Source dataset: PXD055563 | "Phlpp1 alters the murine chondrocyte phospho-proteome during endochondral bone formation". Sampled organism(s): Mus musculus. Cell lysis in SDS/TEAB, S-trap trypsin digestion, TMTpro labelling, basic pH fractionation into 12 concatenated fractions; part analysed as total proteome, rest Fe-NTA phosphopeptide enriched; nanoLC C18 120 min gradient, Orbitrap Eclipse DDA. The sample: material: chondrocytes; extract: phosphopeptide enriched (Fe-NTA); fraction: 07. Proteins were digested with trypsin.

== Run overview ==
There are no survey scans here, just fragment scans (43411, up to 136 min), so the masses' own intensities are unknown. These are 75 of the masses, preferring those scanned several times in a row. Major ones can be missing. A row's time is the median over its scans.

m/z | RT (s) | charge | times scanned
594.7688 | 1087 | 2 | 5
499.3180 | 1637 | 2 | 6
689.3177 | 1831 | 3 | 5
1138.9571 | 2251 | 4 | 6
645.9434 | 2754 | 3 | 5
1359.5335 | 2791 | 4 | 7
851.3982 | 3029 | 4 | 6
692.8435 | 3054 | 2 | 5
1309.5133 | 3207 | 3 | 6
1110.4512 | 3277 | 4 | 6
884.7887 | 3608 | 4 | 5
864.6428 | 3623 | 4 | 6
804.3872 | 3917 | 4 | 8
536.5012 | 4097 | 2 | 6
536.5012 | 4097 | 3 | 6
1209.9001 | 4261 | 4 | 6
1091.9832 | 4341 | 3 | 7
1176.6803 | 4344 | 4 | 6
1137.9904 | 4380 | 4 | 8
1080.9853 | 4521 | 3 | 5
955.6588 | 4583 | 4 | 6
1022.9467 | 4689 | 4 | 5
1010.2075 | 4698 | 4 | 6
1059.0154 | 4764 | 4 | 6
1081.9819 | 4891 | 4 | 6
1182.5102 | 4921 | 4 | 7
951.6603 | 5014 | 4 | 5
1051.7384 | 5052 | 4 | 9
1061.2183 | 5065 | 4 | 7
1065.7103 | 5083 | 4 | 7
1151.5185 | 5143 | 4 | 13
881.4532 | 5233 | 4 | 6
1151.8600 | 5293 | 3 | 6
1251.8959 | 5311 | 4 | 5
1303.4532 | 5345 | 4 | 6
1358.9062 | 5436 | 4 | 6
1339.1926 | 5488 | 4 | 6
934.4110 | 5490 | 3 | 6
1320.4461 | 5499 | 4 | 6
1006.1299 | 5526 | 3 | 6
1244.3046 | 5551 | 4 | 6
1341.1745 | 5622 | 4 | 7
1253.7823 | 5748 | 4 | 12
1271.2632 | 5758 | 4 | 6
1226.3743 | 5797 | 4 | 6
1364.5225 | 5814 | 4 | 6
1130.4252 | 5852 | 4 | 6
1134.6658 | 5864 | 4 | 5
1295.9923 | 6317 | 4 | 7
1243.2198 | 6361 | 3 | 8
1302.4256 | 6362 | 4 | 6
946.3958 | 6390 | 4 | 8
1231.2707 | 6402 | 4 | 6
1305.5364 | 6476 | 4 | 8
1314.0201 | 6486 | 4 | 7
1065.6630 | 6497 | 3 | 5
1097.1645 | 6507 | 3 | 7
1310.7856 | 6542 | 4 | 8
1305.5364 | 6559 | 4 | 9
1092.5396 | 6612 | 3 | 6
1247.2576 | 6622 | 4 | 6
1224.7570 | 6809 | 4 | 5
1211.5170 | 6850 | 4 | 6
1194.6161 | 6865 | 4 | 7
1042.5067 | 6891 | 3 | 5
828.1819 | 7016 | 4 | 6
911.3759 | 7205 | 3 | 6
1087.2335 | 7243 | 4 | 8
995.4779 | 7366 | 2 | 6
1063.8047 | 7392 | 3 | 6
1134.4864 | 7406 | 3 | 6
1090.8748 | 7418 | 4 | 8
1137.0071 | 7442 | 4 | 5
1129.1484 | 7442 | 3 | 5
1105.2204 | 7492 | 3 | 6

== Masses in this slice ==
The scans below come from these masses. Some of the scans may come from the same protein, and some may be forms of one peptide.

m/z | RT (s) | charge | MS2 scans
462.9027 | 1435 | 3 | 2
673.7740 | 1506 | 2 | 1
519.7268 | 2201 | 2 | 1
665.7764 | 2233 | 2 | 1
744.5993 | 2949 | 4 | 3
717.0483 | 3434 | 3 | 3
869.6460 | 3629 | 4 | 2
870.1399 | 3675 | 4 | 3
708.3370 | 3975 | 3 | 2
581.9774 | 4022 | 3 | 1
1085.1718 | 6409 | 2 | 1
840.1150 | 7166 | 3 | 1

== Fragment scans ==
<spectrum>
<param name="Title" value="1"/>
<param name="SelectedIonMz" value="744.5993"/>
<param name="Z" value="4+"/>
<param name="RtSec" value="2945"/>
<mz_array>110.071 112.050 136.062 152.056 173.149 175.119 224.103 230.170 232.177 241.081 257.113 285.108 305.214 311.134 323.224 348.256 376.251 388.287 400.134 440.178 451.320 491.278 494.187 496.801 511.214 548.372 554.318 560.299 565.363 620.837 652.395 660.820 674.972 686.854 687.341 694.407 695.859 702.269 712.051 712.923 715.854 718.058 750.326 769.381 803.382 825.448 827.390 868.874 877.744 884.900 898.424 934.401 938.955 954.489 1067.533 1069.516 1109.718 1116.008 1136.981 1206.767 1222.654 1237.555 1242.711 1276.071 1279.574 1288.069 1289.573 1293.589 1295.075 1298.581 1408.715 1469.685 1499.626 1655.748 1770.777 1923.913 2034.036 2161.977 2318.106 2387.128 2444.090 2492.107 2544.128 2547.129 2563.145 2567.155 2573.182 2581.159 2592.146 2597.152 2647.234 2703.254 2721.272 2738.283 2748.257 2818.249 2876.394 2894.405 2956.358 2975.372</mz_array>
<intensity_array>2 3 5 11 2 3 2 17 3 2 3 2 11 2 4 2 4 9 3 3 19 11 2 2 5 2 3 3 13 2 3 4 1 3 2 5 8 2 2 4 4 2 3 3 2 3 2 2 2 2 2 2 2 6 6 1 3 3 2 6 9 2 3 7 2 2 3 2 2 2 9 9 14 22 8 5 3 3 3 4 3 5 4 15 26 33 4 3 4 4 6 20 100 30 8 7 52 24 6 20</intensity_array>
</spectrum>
Fragment annotation:
305.214 → tag ion
348.256 → a1+
376.251 → b1+
451.320 → y1+
491.278 → b2+
496.801 → b4-H3PO4++
554.318 → b5-H3PO4++
560.299 → b3-H3PO4+
565.363 → y2+
660.820 → b6++
694.407 → y3+
769.381 → b9-H3PO4++
825.448 → y4+
934.401 → y13-H2O++
954.489 → y5+
1069.516 → y6+
1222.654 → b6-H3PO4+
1408.715 → b8-H3PO4+
1469.685 → y9+
1655.748 → y11+
1770.777 → y12+
1923.913 → b12-H3PO4+
2318.106 → y14+
2387.128 → y15-H3PO4+
2975.372 → precursor+
Best candidate: [TMTpro]-ADS[Phospho]K[TMTpro]DDGEERDDEMENK[TMTpro]
Match confidence: confident

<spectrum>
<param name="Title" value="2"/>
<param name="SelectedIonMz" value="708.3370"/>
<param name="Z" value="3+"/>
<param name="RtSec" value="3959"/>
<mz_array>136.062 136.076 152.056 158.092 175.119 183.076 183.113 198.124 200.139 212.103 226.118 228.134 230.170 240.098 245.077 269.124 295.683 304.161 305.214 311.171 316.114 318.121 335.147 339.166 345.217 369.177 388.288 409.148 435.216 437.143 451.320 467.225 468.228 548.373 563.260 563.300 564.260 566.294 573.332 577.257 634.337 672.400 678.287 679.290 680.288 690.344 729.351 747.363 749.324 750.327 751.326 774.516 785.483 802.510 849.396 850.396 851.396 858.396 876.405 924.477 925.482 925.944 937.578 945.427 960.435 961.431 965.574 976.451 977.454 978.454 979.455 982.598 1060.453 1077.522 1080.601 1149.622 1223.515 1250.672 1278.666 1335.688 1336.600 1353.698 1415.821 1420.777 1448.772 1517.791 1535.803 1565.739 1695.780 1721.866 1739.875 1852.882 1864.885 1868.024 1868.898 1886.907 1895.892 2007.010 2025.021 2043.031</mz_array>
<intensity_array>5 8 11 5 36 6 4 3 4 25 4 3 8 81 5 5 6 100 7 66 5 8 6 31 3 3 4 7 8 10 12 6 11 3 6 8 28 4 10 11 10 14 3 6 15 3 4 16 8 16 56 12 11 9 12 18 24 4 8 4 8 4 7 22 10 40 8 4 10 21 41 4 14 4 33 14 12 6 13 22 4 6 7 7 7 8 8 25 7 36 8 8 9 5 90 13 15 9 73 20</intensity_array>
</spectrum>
Fragment annotation:
136.076 → imm(Y)
158.092 → y1-NH3+
175.119 → y1+
295.683 → b2++
304.161 → y2+
305.214 → tag ion
316.114 → internal ADE
345.217 → b3++
573.332 → b2-NH3+
577.257 → y5+
672.400 → b3-NH3+
690.344 → y6+
729.351 → y7-H2O+
747.363 → y7+
774.516 → a4+
785.483 → b4-NH3+
802.510 → b4+
858.396 → y8-H2O+
876.405 → y8+
937.578 → a5+
945.427 → y9-H3PO4+
965.574 → b5+
1060.453 → y10-H3PO4+
1080.601 → b6+
1149.622 → b7-H3PO4+
1223.515 → y11-H3PO4+
1278.666 → b8-H3PO4+
1335.688 → b9-H3PO4+
1336.600 → y12-H3PO4+
1448.772 → b10-H3PO4+
1535.803 → b11-H3PO4+
1721.866 → b13-H3PO4+
Best candidate: [TMTpro]-REVLYDS[Phospho]EGLSADER
Match confidence: confident

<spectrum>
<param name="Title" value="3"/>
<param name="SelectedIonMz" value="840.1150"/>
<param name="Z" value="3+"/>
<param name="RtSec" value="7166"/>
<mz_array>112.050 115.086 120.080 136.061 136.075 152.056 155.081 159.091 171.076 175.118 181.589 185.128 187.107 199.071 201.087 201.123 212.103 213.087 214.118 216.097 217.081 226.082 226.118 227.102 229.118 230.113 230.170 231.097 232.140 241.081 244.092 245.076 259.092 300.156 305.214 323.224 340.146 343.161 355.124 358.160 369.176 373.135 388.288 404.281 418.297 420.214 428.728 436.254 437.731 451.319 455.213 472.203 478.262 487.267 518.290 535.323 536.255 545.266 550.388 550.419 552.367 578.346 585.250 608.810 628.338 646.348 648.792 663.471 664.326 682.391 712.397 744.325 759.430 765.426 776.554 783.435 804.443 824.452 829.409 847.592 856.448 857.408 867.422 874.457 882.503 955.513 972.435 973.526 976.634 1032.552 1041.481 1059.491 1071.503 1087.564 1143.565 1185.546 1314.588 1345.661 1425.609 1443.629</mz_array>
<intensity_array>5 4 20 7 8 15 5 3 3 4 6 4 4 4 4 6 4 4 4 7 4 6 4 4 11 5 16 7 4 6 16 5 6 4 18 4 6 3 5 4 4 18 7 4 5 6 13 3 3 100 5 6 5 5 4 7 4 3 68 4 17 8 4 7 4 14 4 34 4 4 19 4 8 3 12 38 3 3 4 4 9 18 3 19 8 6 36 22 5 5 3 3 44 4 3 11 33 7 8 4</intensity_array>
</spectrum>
Fragment annotation:
185.128 → internal AL
201.087 → internal EA
201.123 → internal LD-CO
214.118 → internal VN
216.097 → internal NE-CO
226.082 → internal NE-H2O
229.118 → internal LD
231.097 → internal EE-CO
241.081 → internal EE-H2O
244.092 → internal NE
259.092 → internal EE
300.156 → internal VEA
305.214 → tag ion
343.161 → internal VNE
355.124 → internal NEE-H2O
358.160 → internal EEV
373.135 → internal NEE
451.319 → y1+
472.203 → internal VNEE
518.290 → b3-H3PO4+
550.388 → y2+
646.348 → b4-H3PO4+
663.471 → y3+
744.325 → b4+
759.430 → b5-H3PO4+
776.554 → y4+
829.409 → a5+
847.592 → y5+
857.408 → b5+
874.457 → b6-H3PO4+
972.435 → b6+
973.526 → b7-H3PO4+
976.634 → y6+
1071.503 → b7+
1087.564 → b8-H3PO4+
1185.546 → b8+
1314.588 → b9+
1345.661 → b10-H3PO4+
1425.609 → b10-H2O+
1443.629 → b10+
Best candidate: [TMTpro]-GSS[Phospho]QLDVNEEVEALIVK[TMTpro]
Match confidence: likely
Alternative assignments: [TMTpro]-GS[Phospho]SQLDVNEEVEALIVK[TMTpro] - unlikely

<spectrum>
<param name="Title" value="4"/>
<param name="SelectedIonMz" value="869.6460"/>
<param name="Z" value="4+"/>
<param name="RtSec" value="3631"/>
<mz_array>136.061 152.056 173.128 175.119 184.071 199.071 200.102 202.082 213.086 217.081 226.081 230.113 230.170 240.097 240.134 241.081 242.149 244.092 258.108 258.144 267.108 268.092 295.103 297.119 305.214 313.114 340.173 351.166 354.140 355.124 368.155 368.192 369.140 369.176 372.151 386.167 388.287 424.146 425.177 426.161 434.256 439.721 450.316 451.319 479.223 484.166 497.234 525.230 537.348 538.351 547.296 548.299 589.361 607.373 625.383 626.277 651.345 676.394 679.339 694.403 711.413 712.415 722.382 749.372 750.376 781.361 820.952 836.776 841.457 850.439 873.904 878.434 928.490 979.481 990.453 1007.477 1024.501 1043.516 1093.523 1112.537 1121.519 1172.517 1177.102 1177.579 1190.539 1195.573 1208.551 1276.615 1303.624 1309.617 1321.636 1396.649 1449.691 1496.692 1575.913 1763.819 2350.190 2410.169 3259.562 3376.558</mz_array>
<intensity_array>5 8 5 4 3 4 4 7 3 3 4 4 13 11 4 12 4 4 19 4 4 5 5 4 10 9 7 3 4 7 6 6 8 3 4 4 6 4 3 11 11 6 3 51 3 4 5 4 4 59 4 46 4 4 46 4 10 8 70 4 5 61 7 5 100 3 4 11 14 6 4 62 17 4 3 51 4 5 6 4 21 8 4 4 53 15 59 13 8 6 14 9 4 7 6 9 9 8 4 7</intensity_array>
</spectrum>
Fragment annotation:
184.071 → internal NS-H2O
199.071 → internal SE-H2O
200.102 → internal AQ
202.082 → internal NS
217.081 → internal SE
226.081 → internal EN-H2O
230.113 → internal QE-CO
240.097 → internal QE-H2O
240.134 → internal GVT-H2O
242.149 → internal IQ
244.092 → internal EN
258.108 → internal QE
258.144 → internal GVT
305.214 → tag ion
354.140 → internal QEN-H2O
368.155 → internal QEQ-H2O
372.151 → internal QEN
386.167 → internal QEQ
434.256 → b1+
451.319 → y1+
538.351 → y2+
548.299 → b2+
607.373 → y3-H2O+
625.383 → y3+
651.345 → a3+
679.339 → b3+
694.403 → y4-H2O+
712.415 → y4+
722.382 → a4+
750.376 → b4+
841.457 → y5+
850.439 → a5+
878.434 → b5+
928.490 → y6+
979.481 → a6+
990.453 → b6-NH3+
1007.477 → b6+
1043.516 → y7+
1093.523 → a7+
1112.537 → y8-H3PO4+
1121.519 → b7+
1190.539 → b8-H2O+
1208.551 → b8+
1303.624 → b9-H2O+
1321.636 → b9+
1449.691 → b10+
1763.819 → b13+
Best candidate: [TMTpro]-ENMAQENSIQEQGVTSNTS[Phospho]DSESSSK[TMTpro]
Match confidence: possible
Alternative assignments: [TMTpro]-ENMAQENSIQEQGVTS[Phospho]NTSDSESSSK[TMTpro] - unlikely; [TMTpro]-ENMAQENSIQEQGVT[Phospho]SNTSDSESSSK[TMTpro] - unlikely; [TMTpro]-ENMAQENSIQEQGVTSNT[Phospho]SDSESSSK[TMTpro] - unlikely

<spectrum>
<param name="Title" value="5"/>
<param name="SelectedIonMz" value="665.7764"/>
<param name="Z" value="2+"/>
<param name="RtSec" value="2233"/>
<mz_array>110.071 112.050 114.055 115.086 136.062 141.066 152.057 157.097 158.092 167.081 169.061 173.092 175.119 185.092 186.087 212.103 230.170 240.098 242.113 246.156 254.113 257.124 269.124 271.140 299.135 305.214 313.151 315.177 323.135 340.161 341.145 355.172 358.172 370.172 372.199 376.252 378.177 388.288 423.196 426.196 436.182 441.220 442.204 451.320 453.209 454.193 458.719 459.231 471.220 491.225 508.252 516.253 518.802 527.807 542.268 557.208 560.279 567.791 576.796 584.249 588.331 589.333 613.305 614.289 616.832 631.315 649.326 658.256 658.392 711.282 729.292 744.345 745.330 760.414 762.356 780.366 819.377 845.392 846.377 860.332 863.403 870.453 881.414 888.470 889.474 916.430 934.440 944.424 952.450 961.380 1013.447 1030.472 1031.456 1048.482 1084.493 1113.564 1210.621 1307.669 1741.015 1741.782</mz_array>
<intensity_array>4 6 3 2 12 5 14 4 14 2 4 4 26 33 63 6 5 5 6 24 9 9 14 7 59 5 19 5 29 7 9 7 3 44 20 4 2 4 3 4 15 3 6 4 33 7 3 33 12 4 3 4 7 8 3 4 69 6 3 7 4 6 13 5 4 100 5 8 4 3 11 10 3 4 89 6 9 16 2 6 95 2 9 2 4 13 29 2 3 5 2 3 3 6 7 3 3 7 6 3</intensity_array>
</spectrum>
Fragment annotation:
114.055 → b1+
157.097 → a2+
158.092 → y1-NH3+
167.081 → b2-H2O+
173.092 → internal AT
175.119 → y1+
185.092 → b2+
186.087 → internal AN
246.156 → y2+
257.124 → internal ANA
271.140 → a3+
299.135 → b3+
315.177 → y3-H3PO4+
358.172 → internal ANAT
370.172 → b4+
372.199 → y4-H3PO4+
453.209 → b5-H2O+
454.193 → b5-NH3+
459.231 → y5-H3PO4+
471.220 → b5+
557.208 → y5+
560.279 → y6-H3PO4+
584.249 → b6-H2O+
631.315 → y7-H3PO4+
658.256 → y6+
711.282 → y7-H2O+
729.292 → y7+
762.356 → y8-H3PO4+
860.332 → y8+
863.403 → y9-H3PO4+
934.440 → y10-H3PO4+
961.380 → y9+
1048.482 → y11-H3PO4+
Best candidate: [Acetyl]-AANATMATSGS[Phospho]AR
Match confidence: probable

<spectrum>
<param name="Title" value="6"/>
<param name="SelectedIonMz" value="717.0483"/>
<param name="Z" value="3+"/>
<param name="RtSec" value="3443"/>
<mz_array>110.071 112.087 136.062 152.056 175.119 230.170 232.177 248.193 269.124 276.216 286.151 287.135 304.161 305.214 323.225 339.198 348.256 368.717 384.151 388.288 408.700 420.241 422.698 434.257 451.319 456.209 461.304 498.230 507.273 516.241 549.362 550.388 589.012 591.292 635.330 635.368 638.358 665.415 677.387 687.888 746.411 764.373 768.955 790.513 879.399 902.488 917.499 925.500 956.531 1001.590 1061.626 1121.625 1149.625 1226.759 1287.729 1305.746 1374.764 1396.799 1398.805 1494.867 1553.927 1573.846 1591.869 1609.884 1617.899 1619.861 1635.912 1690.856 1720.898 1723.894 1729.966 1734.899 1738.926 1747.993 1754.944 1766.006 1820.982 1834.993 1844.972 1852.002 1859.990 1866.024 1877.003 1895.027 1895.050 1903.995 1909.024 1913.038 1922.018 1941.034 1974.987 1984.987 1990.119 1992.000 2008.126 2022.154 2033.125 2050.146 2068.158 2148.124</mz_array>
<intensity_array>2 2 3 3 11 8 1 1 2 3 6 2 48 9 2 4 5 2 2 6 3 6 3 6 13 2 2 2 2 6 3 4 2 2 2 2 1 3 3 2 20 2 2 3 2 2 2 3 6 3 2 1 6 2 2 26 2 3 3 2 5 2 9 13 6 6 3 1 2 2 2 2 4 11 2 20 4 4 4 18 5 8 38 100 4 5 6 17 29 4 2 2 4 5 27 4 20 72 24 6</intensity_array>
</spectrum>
Fragment annotation:
112.087 → imm(R-NH3)
175.119 → y1+
286.151 → y2-H2O+
287.135 → y2-NH3+
304.161 → y2+
305.214 → tag ion
339.198 → b3++
422.698 → b4++
434.257 → b1+
498.230 → y4-H2O+
516.241 → y4+
677.387 → b3+
687.888 → y9-H3PO4++
746.411 → b4-H3PO4+
790.513 → internal PFLK[TMTpro]
1061.626 → y6+
1287.729 → y8-H2O+
1305.746 → y8+
1374.764 → y9-H3PO4+
1617.899 → y11-H3PO4+
1747.993 → b10-H3PO4+
Best candidate: [TMTpro]-ESRS[Phospho]PFLK[TMTpro]PDER
Match confidence: confident

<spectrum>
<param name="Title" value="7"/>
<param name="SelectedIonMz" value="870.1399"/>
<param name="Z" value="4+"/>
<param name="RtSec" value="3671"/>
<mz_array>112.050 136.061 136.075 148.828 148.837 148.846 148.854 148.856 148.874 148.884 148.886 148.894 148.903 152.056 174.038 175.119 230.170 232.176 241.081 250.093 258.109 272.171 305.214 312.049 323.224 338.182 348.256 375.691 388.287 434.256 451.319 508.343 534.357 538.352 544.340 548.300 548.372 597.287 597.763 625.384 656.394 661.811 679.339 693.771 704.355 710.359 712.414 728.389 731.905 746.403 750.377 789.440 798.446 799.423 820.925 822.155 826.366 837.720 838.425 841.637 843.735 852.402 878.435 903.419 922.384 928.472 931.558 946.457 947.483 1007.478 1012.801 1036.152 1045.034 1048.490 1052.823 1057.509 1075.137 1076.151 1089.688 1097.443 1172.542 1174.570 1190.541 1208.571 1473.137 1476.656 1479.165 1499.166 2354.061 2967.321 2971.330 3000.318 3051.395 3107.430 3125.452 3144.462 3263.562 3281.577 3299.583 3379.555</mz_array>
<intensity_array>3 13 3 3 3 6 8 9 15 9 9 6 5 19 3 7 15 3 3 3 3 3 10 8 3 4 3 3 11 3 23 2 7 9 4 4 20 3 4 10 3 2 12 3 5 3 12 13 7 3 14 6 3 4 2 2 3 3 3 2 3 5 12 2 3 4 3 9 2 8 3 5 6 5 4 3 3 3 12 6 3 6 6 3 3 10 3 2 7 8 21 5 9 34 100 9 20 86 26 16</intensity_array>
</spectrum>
Fragment annotation:
305.214 → tag ion
434.256 → b1+
451.319 → y1+
538.352 → y2+
548.300 → b2+
625.384 → y3+
679.339 → b3+
712.414 → y4+
750.377 → b4+
878.435 → b5+
1007.478 → b6+
1190.541 → b8-H3PO4+
Best candidate: [TMTpro]-ENMAQENS[Phospho]IQEQGVTSN[Deamidated]TSDSESSSK[TMTpro] as its M+1 isotope
Match confidence: possible
Alternative assignments: [TMTpro]-ENMAQENS[Phospho]IQEQ[Deamidated]GVTSNTSDSESSSK[TMTpro] as its M+1 isotope - unlikely; [TMTpro]-ENMAQENS[Phospho]IQ[Deamidated]EQGVTSNTSDSESSSK[TMTpro] as its M+1 isotope - unlikely; [TMTpro]-ENMAQENSIQEQGVTSNTS[Phospho]DSESSSK[TMTpro] as its M+2 isotope - unlikely

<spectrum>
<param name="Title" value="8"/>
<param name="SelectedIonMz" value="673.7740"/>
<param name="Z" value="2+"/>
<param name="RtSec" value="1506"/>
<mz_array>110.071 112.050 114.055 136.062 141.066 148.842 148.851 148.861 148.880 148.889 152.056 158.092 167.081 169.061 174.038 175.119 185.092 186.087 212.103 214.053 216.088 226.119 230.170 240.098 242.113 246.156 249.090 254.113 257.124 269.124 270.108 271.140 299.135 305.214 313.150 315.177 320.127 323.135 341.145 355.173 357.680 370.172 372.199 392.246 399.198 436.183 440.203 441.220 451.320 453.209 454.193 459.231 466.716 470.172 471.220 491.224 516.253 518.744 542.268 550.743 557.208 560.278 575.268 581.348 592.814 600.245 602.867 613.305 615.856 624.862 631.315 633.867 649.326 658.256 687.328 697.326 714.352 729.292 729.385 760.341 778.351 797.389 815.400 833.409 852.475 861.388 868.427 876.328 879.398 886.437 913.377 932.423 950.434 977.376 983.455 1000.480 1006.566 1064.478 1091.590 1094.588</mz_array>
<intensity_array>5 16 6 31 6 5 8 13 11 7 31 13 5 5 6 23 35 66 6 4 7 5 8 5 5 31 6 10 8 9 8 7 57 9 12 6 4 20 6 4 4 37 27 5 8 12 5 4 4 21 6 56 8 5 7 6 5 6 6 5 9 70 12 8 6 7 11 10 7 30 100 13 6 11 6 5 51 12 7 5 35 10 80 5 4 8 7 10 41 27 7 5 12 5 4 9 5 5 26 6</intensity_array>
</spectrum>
Relative to scan 5, this peptide measures about 16.00 Da heavier. The peaks in common include that scan's b3+, b4+, b5+, y1+, y2+, y5+, y6+ and y7+. Shifted by that mass: that scan's y8+ to 876.328, y9+ to 977.376.
Fragment annotation:
114.055 → b1+
158.092 → y1-NH3+
167.081 → b2-H2O+
175.119 → y1+
185.092 → b2+
186.087 → internal AN
246.156 → y2+
249.090 → internal TM[Oxidation]
257.124 → internal ANA
271.140 → a3+
299.135 → b3+
315.177 → y3-H3PO4+
320.127 → internal ATM[Oxidation]
370.172 → b4+
372.199 → y4-H3PO4+
440.203 → y9-H3PO4++
453.209 → b5-H2O+
454.193 → b5-NH3+
459.231 → y5-H3PO4+
470.172 → y4+
471.220 → b5+
557.208 → y5+
560.278 → y6-H3PO4+
600.245 → b6-H2O+
631.315 → y7-H3PO4+
658.256 → y6+
729.292 → y7+
778.351 → y8-H3PO4+
876.328 → y8+
879.398 → y9-H3PO4+
913.377 → y9-CH4SO+
950.434 → y10-H3PO4+
977.376 → y9+
1064.478 → y11-H3PO4+
Best candidate: [Acetyl]-AANATM[Oxidation]ATSGS[Phospho]AR
Match confidence: probable

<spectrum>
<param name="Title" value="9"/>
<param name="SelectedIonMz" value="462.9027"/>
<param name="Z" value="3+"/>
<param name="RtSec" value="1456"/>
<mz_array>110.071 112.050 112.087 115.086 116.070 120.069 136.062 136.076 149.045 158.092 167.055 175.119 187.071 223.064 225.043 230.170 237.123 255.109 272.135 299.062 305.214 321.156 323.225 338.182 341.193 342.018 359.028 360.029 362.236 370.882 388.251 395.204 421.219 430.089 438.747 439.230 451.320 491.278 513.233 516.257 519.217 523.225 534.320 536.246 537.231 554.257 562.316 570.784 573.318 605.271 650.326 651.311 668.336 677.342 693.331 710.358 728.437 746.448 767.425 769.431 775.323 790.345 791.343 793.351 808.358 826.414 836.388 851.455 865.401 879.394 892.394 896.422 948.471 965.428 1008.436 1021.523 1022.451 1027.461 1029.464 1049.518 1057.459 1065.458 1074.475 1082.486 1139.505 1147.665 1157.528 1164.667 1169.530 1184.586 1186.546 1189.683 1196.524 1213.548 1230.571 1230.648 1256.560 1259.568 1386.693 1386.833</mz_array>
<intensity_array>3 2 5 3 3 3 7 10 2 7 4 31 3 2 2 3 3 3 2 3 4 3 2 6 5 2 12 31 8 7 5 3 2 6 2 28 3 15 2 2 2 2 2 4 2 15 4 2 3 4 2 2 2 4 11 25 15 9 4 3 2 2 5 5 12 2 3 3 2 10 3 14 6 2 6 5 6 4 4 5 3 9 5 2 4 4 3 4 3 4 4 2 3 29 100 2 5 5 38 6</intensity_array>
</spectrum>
Fragment annotation:
112.087 → imm(R-NH3)
136.076 → imm(Y)
158.092 → y1-NH3+
175.119 → y1+
305.214 → tag ion
321.156 → y2-NH3+
338.182 → y2+
362.236 → b1+
421.219 → y3-H2O+
439.230 → y3+
491.278 → b2+
513.233 → y8++
516.257 → b7-H2O++
534.320 → a3+
536.246 → y4-H2O+
537.231 → y4-NH3+
554.257 → y4+
562.316 → b3+
677.342 → b4+
693.331 → y5-NH3+
710.358 → y5+
808.358 → y6-NH3+
879.394 → y7-NH3+
896.422 → y7+
948.471 → b6+
1008.436 → y8-NH3+
1021.523 → a7+
1049.518 → b7+
1386.693 → precursor+
Best candidate: [TMTpro]-GEADRDTYR
Match confidence: confident

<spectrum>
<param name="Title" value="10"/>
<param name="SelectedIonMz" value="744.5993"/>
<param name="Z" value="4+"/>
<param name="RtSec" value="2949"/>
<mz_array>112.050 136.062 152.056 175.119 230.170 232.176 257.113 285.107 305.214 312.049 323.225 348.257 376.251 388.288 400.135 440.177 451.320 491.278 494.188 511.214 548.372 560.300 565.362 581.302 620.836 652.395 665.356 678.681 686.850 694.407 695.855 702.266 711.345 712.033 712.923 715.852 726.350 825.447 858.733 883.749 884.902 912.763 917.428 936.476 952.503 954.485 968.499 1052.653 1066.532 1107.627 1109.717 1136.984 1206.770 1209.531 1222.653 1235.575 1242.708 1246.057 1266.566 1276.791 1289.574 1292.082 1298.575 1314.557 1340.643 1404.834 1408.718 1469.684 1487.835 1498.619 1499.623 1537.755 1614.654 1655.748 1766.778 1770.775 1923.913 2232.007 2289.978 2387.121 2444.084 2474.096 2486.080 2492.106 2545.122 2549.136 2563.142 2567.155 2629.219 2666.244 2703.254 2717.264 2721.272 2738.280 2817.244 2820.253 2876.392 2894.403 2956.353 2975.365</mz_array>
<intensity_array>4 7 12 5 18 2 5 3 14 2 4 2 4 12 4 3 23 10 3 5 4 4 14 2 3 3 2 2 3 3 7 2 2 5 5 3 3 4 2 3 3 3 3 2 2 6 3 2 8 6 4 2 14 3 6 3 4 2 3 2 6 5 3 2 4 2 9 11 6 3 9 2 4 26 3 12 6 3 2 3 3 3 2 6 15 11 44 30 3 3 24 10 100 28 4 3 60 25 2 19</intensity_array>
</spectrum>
Same precursor as scan 1 and at about the same time. Recurring here: scan 1's y1+, y2+, y3+, y4+, y5+, y9+, y11+ and y12+.
Fragment annotation:
305.214 → tag ion
348.257 → a1+
376.251 → b1+
451.320 → y1+
491.278 → b2+
560.300 → b3-H3PO4+
565.362 → y2+
694.407 → y3+
825.447 → y4+
936.476 → y5-H2O+
954.485 → y5+
1107.627 → b5-H3PO4+
1222.653 → b6-H3PO4+
1340.643 → y8+
1408.718 → b8-H3PO4+
1469.684 → y9+
1537.755 → b9-H3PO4+
1655.748 → y11+
1770.775 → y12+
1923.913 → b12-H3PO4+
2387.121 → y15-H3PO4+
2975.365 → precursor+
Best candidate: [TMTpro]-ADS[Phospho]K[TMTpro]DDGEERDDEMENK[TMTpro]
Match confidence: confident

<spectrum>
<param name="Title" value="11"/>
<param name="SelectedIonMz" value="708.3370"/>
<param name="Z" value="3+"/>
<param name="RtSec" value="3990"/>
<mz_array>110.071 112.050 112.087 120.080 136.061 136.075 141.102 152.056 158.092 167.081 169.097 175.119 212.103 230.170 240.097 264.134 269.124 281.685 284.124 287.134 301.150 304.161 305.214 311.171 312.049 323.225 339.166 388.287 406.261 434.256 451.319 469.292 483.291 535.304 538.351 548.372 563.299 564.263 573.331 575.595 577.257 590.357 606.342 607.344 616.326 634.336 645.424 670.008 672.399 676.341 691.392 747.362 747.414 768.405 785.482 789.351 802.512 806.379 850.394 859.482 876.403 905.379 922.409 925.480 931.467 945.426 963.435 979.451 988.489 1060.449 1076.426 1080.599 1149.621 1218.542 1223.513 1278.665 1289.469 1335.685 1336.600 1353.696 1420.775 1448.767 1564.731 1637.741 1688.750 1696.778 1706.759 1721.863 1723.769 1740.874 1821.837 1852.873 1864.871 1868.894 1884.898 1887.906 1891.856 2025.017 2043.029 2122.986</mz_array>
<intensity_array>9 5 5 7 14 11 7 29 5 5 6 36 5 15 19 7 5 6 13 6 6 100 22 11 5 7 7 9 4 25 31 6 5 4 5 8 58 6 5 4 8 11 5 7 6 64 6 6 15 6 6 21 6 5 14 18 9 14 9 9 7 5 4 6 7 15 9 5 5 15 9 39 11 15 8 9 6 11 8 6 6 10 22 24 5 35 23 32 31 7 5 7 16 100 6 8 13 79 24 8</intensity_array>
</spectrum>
Same precursor as scan 2. Shared peaks include that scan's b4+, b6+, y1+, y2+, y5+, y7+ and y8+.
Fragment annotation:
112.087 → imm(R-NH3)
136.075 → imm(Y)
158.092 → y1-NH3+
175.119 → y1+
287.134 → y2-NH3+
304.161 → y2+
305.214 → tag ion
483.291 → b5++
573.331 → b2-NH3+
577.257 → y5+
590.357 → b2+
672.399 → b3-NH3+
747.362 → y7+
768.405 → b11-H3PO4++
785.482 → b4-NH3+
802.512 → b4+
876.403 → y8+
945.426 → y9-H3PO4+
1060.449 → y10-H3PO4+
1080.599 → b6+
1149.621 → b7-H3PO4+
1223.513 → y11-H3PO4+
1278.665 → b8-H3PO4+
1335.685 → b9-H3PO4+
1336.600 → y12-H3PO4+
1448.767 → b10-H3PO4+
1721.863 → b13-H3PO4+
2122.986 → precursor+
Best candidate: [TMTpro]-REVLYDS[Phospho]EGLSADER
Match confidence: confident

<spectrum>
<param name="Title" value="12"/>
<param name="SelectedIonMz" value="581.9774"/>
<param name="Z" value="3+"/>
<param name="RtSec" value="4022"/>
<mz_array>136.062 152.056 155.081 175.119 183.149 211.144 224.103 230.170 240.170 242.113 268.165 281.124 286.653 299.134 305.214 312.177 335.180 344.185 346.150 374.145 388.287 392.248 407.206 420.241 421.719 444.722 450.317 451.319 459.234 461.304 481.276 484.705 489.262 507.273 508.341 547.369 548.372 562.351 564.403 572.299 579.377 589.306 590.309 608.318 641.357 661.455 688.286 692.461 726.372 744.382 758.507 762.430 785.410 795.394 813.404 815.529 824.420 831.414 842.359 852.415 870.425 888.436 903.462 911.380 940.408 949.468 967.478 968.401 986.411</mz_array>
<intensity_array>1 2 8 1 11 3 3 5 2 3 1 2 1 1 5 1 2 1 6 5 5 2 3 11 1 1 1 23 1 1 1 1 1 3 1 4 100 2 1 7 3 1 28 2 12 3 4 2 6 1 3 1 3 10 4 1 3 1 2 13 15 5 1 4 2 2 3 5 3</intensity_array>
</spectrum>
Fragment annotation:
155.081 → internal PG
183.149 → internal PL-CO
211.144 → internal PL
224.103 → internal PGS-H2O
242.113 → internal PGS
268.165 → internal GPL
299.134 → internal PGSG
305.214 → tag ion
392.248 → a1+
420.241 → b1+
451.319 → y1+
489.262 → b2-H2O+
507.273 → b2+
548.372 → y2+
590.309 → b3-H3PO4+
661.455 → y3+
688.286 → b3+
744.382 → b5-H3PO4+
758.507 → y4+
815.529 → y5+
831.414 → b6-H3PO4+
842.359 → b5+
888.436 → b7-H3PO4+
911.380 → b6-H2O+
968.401 → b7-H2O+
986.411 → b7+
Best candidate: [TMTpro]-DST[Phospho]PGSGPLPK[TMTpro]
Match confidence: probable

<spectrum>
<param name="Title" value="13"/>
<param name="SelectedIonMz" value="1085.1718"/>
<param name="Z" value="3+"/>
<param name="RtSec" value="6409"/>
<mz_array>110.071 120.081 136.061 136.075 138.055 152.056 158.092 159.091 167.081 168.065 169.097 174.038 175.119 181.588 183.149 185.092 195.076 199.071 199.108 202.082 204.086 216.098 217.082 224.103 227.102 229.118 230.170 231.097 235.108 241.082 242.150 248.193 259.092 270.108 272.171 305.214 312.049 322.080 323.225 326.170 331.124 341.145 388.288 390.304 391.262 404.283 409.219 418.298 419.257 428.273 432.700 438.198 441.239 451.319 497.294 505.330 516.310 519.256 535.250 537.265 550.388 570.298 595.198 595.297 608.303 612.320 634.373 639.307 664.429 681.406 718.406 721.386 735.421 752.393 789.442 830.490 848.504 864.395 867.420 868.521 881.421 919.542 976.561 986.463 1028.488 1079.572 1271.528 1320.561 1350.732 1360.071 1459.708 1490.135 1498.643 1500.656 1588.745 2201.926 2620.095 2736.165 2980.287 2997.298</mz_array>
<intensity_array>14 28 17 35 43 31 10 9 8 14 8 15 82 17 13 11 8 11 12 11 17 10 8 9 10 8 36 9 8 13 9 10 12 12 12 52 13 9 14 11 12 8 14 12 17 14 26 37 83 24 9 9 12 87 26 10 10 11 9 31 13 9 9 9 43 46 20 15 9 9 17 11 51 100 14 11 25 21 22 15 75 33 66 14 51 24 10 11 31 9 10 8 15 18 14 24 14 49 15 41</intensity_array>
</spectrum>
Fragment annotation:
120.081 → imm(F)
136.075 → imm(Y)
158.092 → y1-NH3+
175.119 → y1+
242.150 → internal LAG
270.108 → internal PGD
305.214 → tag ion
331.124 → internal SQD
390.304 → a1+
418.298 → b1+
428.273 → y3+
497.294 → y4-H3PO4+
505.330 → b2+
612.320 → y5-H3PO4+
634.373 → b3+
735.421 → b4+
830.490 → b5-H2O+
848.504 → b5+
881.421 → y8-H3PO4+
919.542 → b6+
976.561 → b7+
1028.488 → y9-H3PO4+
Best candidate: [TMTpro]-ISETLAGIYDDNSLSQDFPGDDS[Phospho]PRR as its M+1 isotope
Match confidence: confident

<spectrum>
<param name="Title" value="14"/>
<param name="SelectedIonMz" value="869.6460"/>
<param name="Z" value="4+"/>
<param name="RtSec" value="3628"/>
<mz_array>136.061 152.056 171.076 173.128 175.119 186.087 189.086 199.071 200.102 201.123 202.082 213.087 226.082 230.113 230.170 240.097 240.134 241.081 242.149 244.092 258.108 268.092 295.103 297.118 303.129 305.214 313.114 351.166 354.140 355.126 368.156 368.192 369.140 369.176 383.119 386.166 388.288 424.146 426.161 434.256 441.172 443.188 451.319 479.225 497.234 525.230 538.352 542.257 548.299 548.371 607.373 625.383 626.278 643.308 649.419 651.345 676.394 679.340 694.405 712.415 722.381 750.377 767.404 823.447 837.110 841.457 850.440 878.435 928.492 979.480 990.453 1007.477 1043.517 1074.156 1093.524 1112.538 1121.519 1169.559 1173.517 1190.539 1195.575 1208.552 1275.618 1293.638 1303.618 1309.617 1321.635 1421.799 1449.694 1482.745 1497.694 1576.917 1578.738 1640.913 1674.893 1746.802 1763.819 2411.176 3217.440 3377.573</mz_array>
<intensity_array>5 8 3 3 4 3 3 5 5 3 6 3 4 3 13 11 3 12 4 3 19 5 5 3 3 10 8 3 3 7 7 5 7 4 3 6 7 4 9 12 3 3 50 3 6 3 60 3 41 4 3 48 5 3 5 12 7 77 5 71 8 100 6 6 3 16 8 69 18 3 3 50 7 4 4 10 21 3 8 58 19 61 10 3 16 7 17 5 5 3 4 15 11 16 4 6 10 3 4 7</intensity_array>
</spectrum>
Fragment annotation:
171.076 → internal TS-H2O
173.128 → internal SI-CO
186.087 → internal QG
189.086 → internal TS
200.102 → internal AQ
201.123 → internal SI
202.082 → internal NS
226.082 → internal EN-H2O
230.113 → internal QE-CO
240.097 → internal QE-H2O
242.149 → internal IQ
244.092 → internal EN
258.108 → internal QE
303.129 → internal TSN
305.214 → tag ion
368.156 → internal QEQ-H2O
386.166 → internal QEQ
434.256 → b1+
443.188 → internal AQEN
451.319 → y1+
538.352 → y2+
548.299 → b2+
607.373 → y3-H2O+
625.383 → y3+
651.345 → a3+
679.340 → b3+
694.405 → y4-H2O+
712.415 → y4+
722.381 → a4+
750.377 → b4+
823.447 → y5-H2O+
841.457 → y5+
850.440 → a5+
878.435 → b5+
928.492 → y6+
979.480 → a6+
990.453 → b6-NH3+
1007.477 → b6+
1043.517 → y7+
1093.524 → a7+
1112.538 → y8-H3PO4+
1121.519 → b7+
1190.539 → b8-H2O+
1208.552 → b8+
1293.638 → a9+
1303.618 → b9-H2O+
1321.635 → b9+
1449.694 → b10+
1578.738 → b11+
1746.802 → b13-NH3+
1763.819 → b13+
Best candidate: [TMTpro]-ENMAQENSIQEQGVTSNTS[Phospho]DSESSSK[TMTpro]
Match confidence: possible
Alternative assignments: [TMTpro]-ENMAQENSIQEQGVTS[Phospho]NTSDSESSSK[TMTpro] - unlikely; [TMTpro]-ENMAQENSIQEQGVT[Phospho]SNTSDSESSSK[TMTpro] - unlikely; [TMTpro]-ENMAQENSIQEQGVTSNT[Phospho]SDSESSSK[TMTpro] - unlikely

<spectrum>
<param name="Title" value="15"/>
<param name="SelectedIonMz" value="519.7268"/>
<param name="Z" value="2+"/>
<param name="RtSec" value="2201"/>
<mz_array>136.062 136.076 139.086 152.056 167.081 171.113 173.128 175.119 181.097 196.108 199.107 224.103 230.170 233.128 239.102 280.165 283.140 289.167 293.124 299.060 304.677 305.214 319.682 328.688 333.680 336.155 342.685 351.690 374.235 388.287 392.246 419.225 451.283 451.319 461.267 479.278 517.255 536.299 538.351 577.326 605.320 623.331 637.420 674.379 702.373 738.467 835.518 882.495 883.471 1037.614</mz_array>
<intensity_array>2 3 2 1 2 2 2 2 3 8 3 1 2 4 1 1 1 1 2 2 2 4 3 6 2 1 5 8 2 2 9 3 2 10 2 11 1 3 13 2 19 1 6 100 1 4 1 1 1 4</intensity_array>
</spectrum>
Fragment annotation:
136.076 → imm(Y)
239.102 → y2+
305.214 → tag ion
336.155 → y3+
392.246 → b1+
451.283 → a2+
461.267 → b2-H2O+
479.278 → b2+
536.299 → b3+
605.320 → b4-H3PO4+
702.373 → b5-H3PO4+
Best candidate: [TMTpro]-SSGS[Phospho]PYG
Match confidence: confident

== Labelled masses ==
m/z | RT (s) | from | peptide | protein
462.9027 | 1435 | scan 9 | [TMTpro]-GEADRDTYR | Rps10
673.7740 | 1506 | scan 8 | [Acetyl]-AANATM[Oxidation]ATSGS[Phospho]AR | Eif4a3
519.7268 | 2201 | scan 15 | [TMTpro]-SSGS[Phospho]PYG | Hnrnpa3
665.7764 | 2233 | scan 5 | [Acetyl]-AANATMATSGS[Phospho]AR | Eif4a3
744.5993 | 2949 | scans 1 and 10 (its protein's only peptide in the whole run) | [TMTpro]-ADS[Phospho]K[TMTpro]DDGEERDDEMENK[TMTpro] | L3mbtl3 (rests on one peptide)
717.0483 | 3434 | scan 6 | [TMTpro]-ESRS[Phospho]PFLK[TMTpro]PDER | Scaf1
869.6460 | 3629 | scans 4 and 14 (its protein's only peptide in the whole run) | [TMTpro]-ENMAQENSIQEQGVTSNTS[Phospho]DSESSSK[TMTpro] (site uncertain) | Dlg3 (rests on one peptide)
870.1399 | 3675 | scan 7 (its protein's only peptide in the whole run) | [TMTpro]-ENMAQENS[Phospho]IQEQGVTSN[Deamidated]TSDSESSSK[TMTpro] as its M+1 isotope (only a guess) | Dlg3, if the peptide is right (rests on one peptide)
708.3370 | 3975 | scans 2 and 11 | [TMTpro]-REVLYDS[Phospho]EGLSADER | Scaf1
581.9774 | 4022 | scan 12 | [TMTpro]-DST[Phospho]PGSGPLPK[TMTpro] | Scaf1
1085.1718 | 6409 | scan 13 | [TMTpro]-ISETLAGIYDDNSLSQDFPGDDS[Phospho]PRR as its M+1 isotope | Scaf1
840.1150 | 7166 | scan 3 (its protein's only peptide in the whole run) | [TMTpro]-GSS[Phospho]QLDVNEEVEALIVK[TMTpro] (site uncertain) | Abcc1 (rests on one peptide)

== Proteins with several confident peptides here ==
- Scans 2, 6, 11, 12 and 13: 4 peptides of Splicing factor, arginine/serine-rich 19 (Scaf1, Q5U4C3). These scans cover residues 290-315, 685-699, 749-759 and 818-829 of its 1256 residues.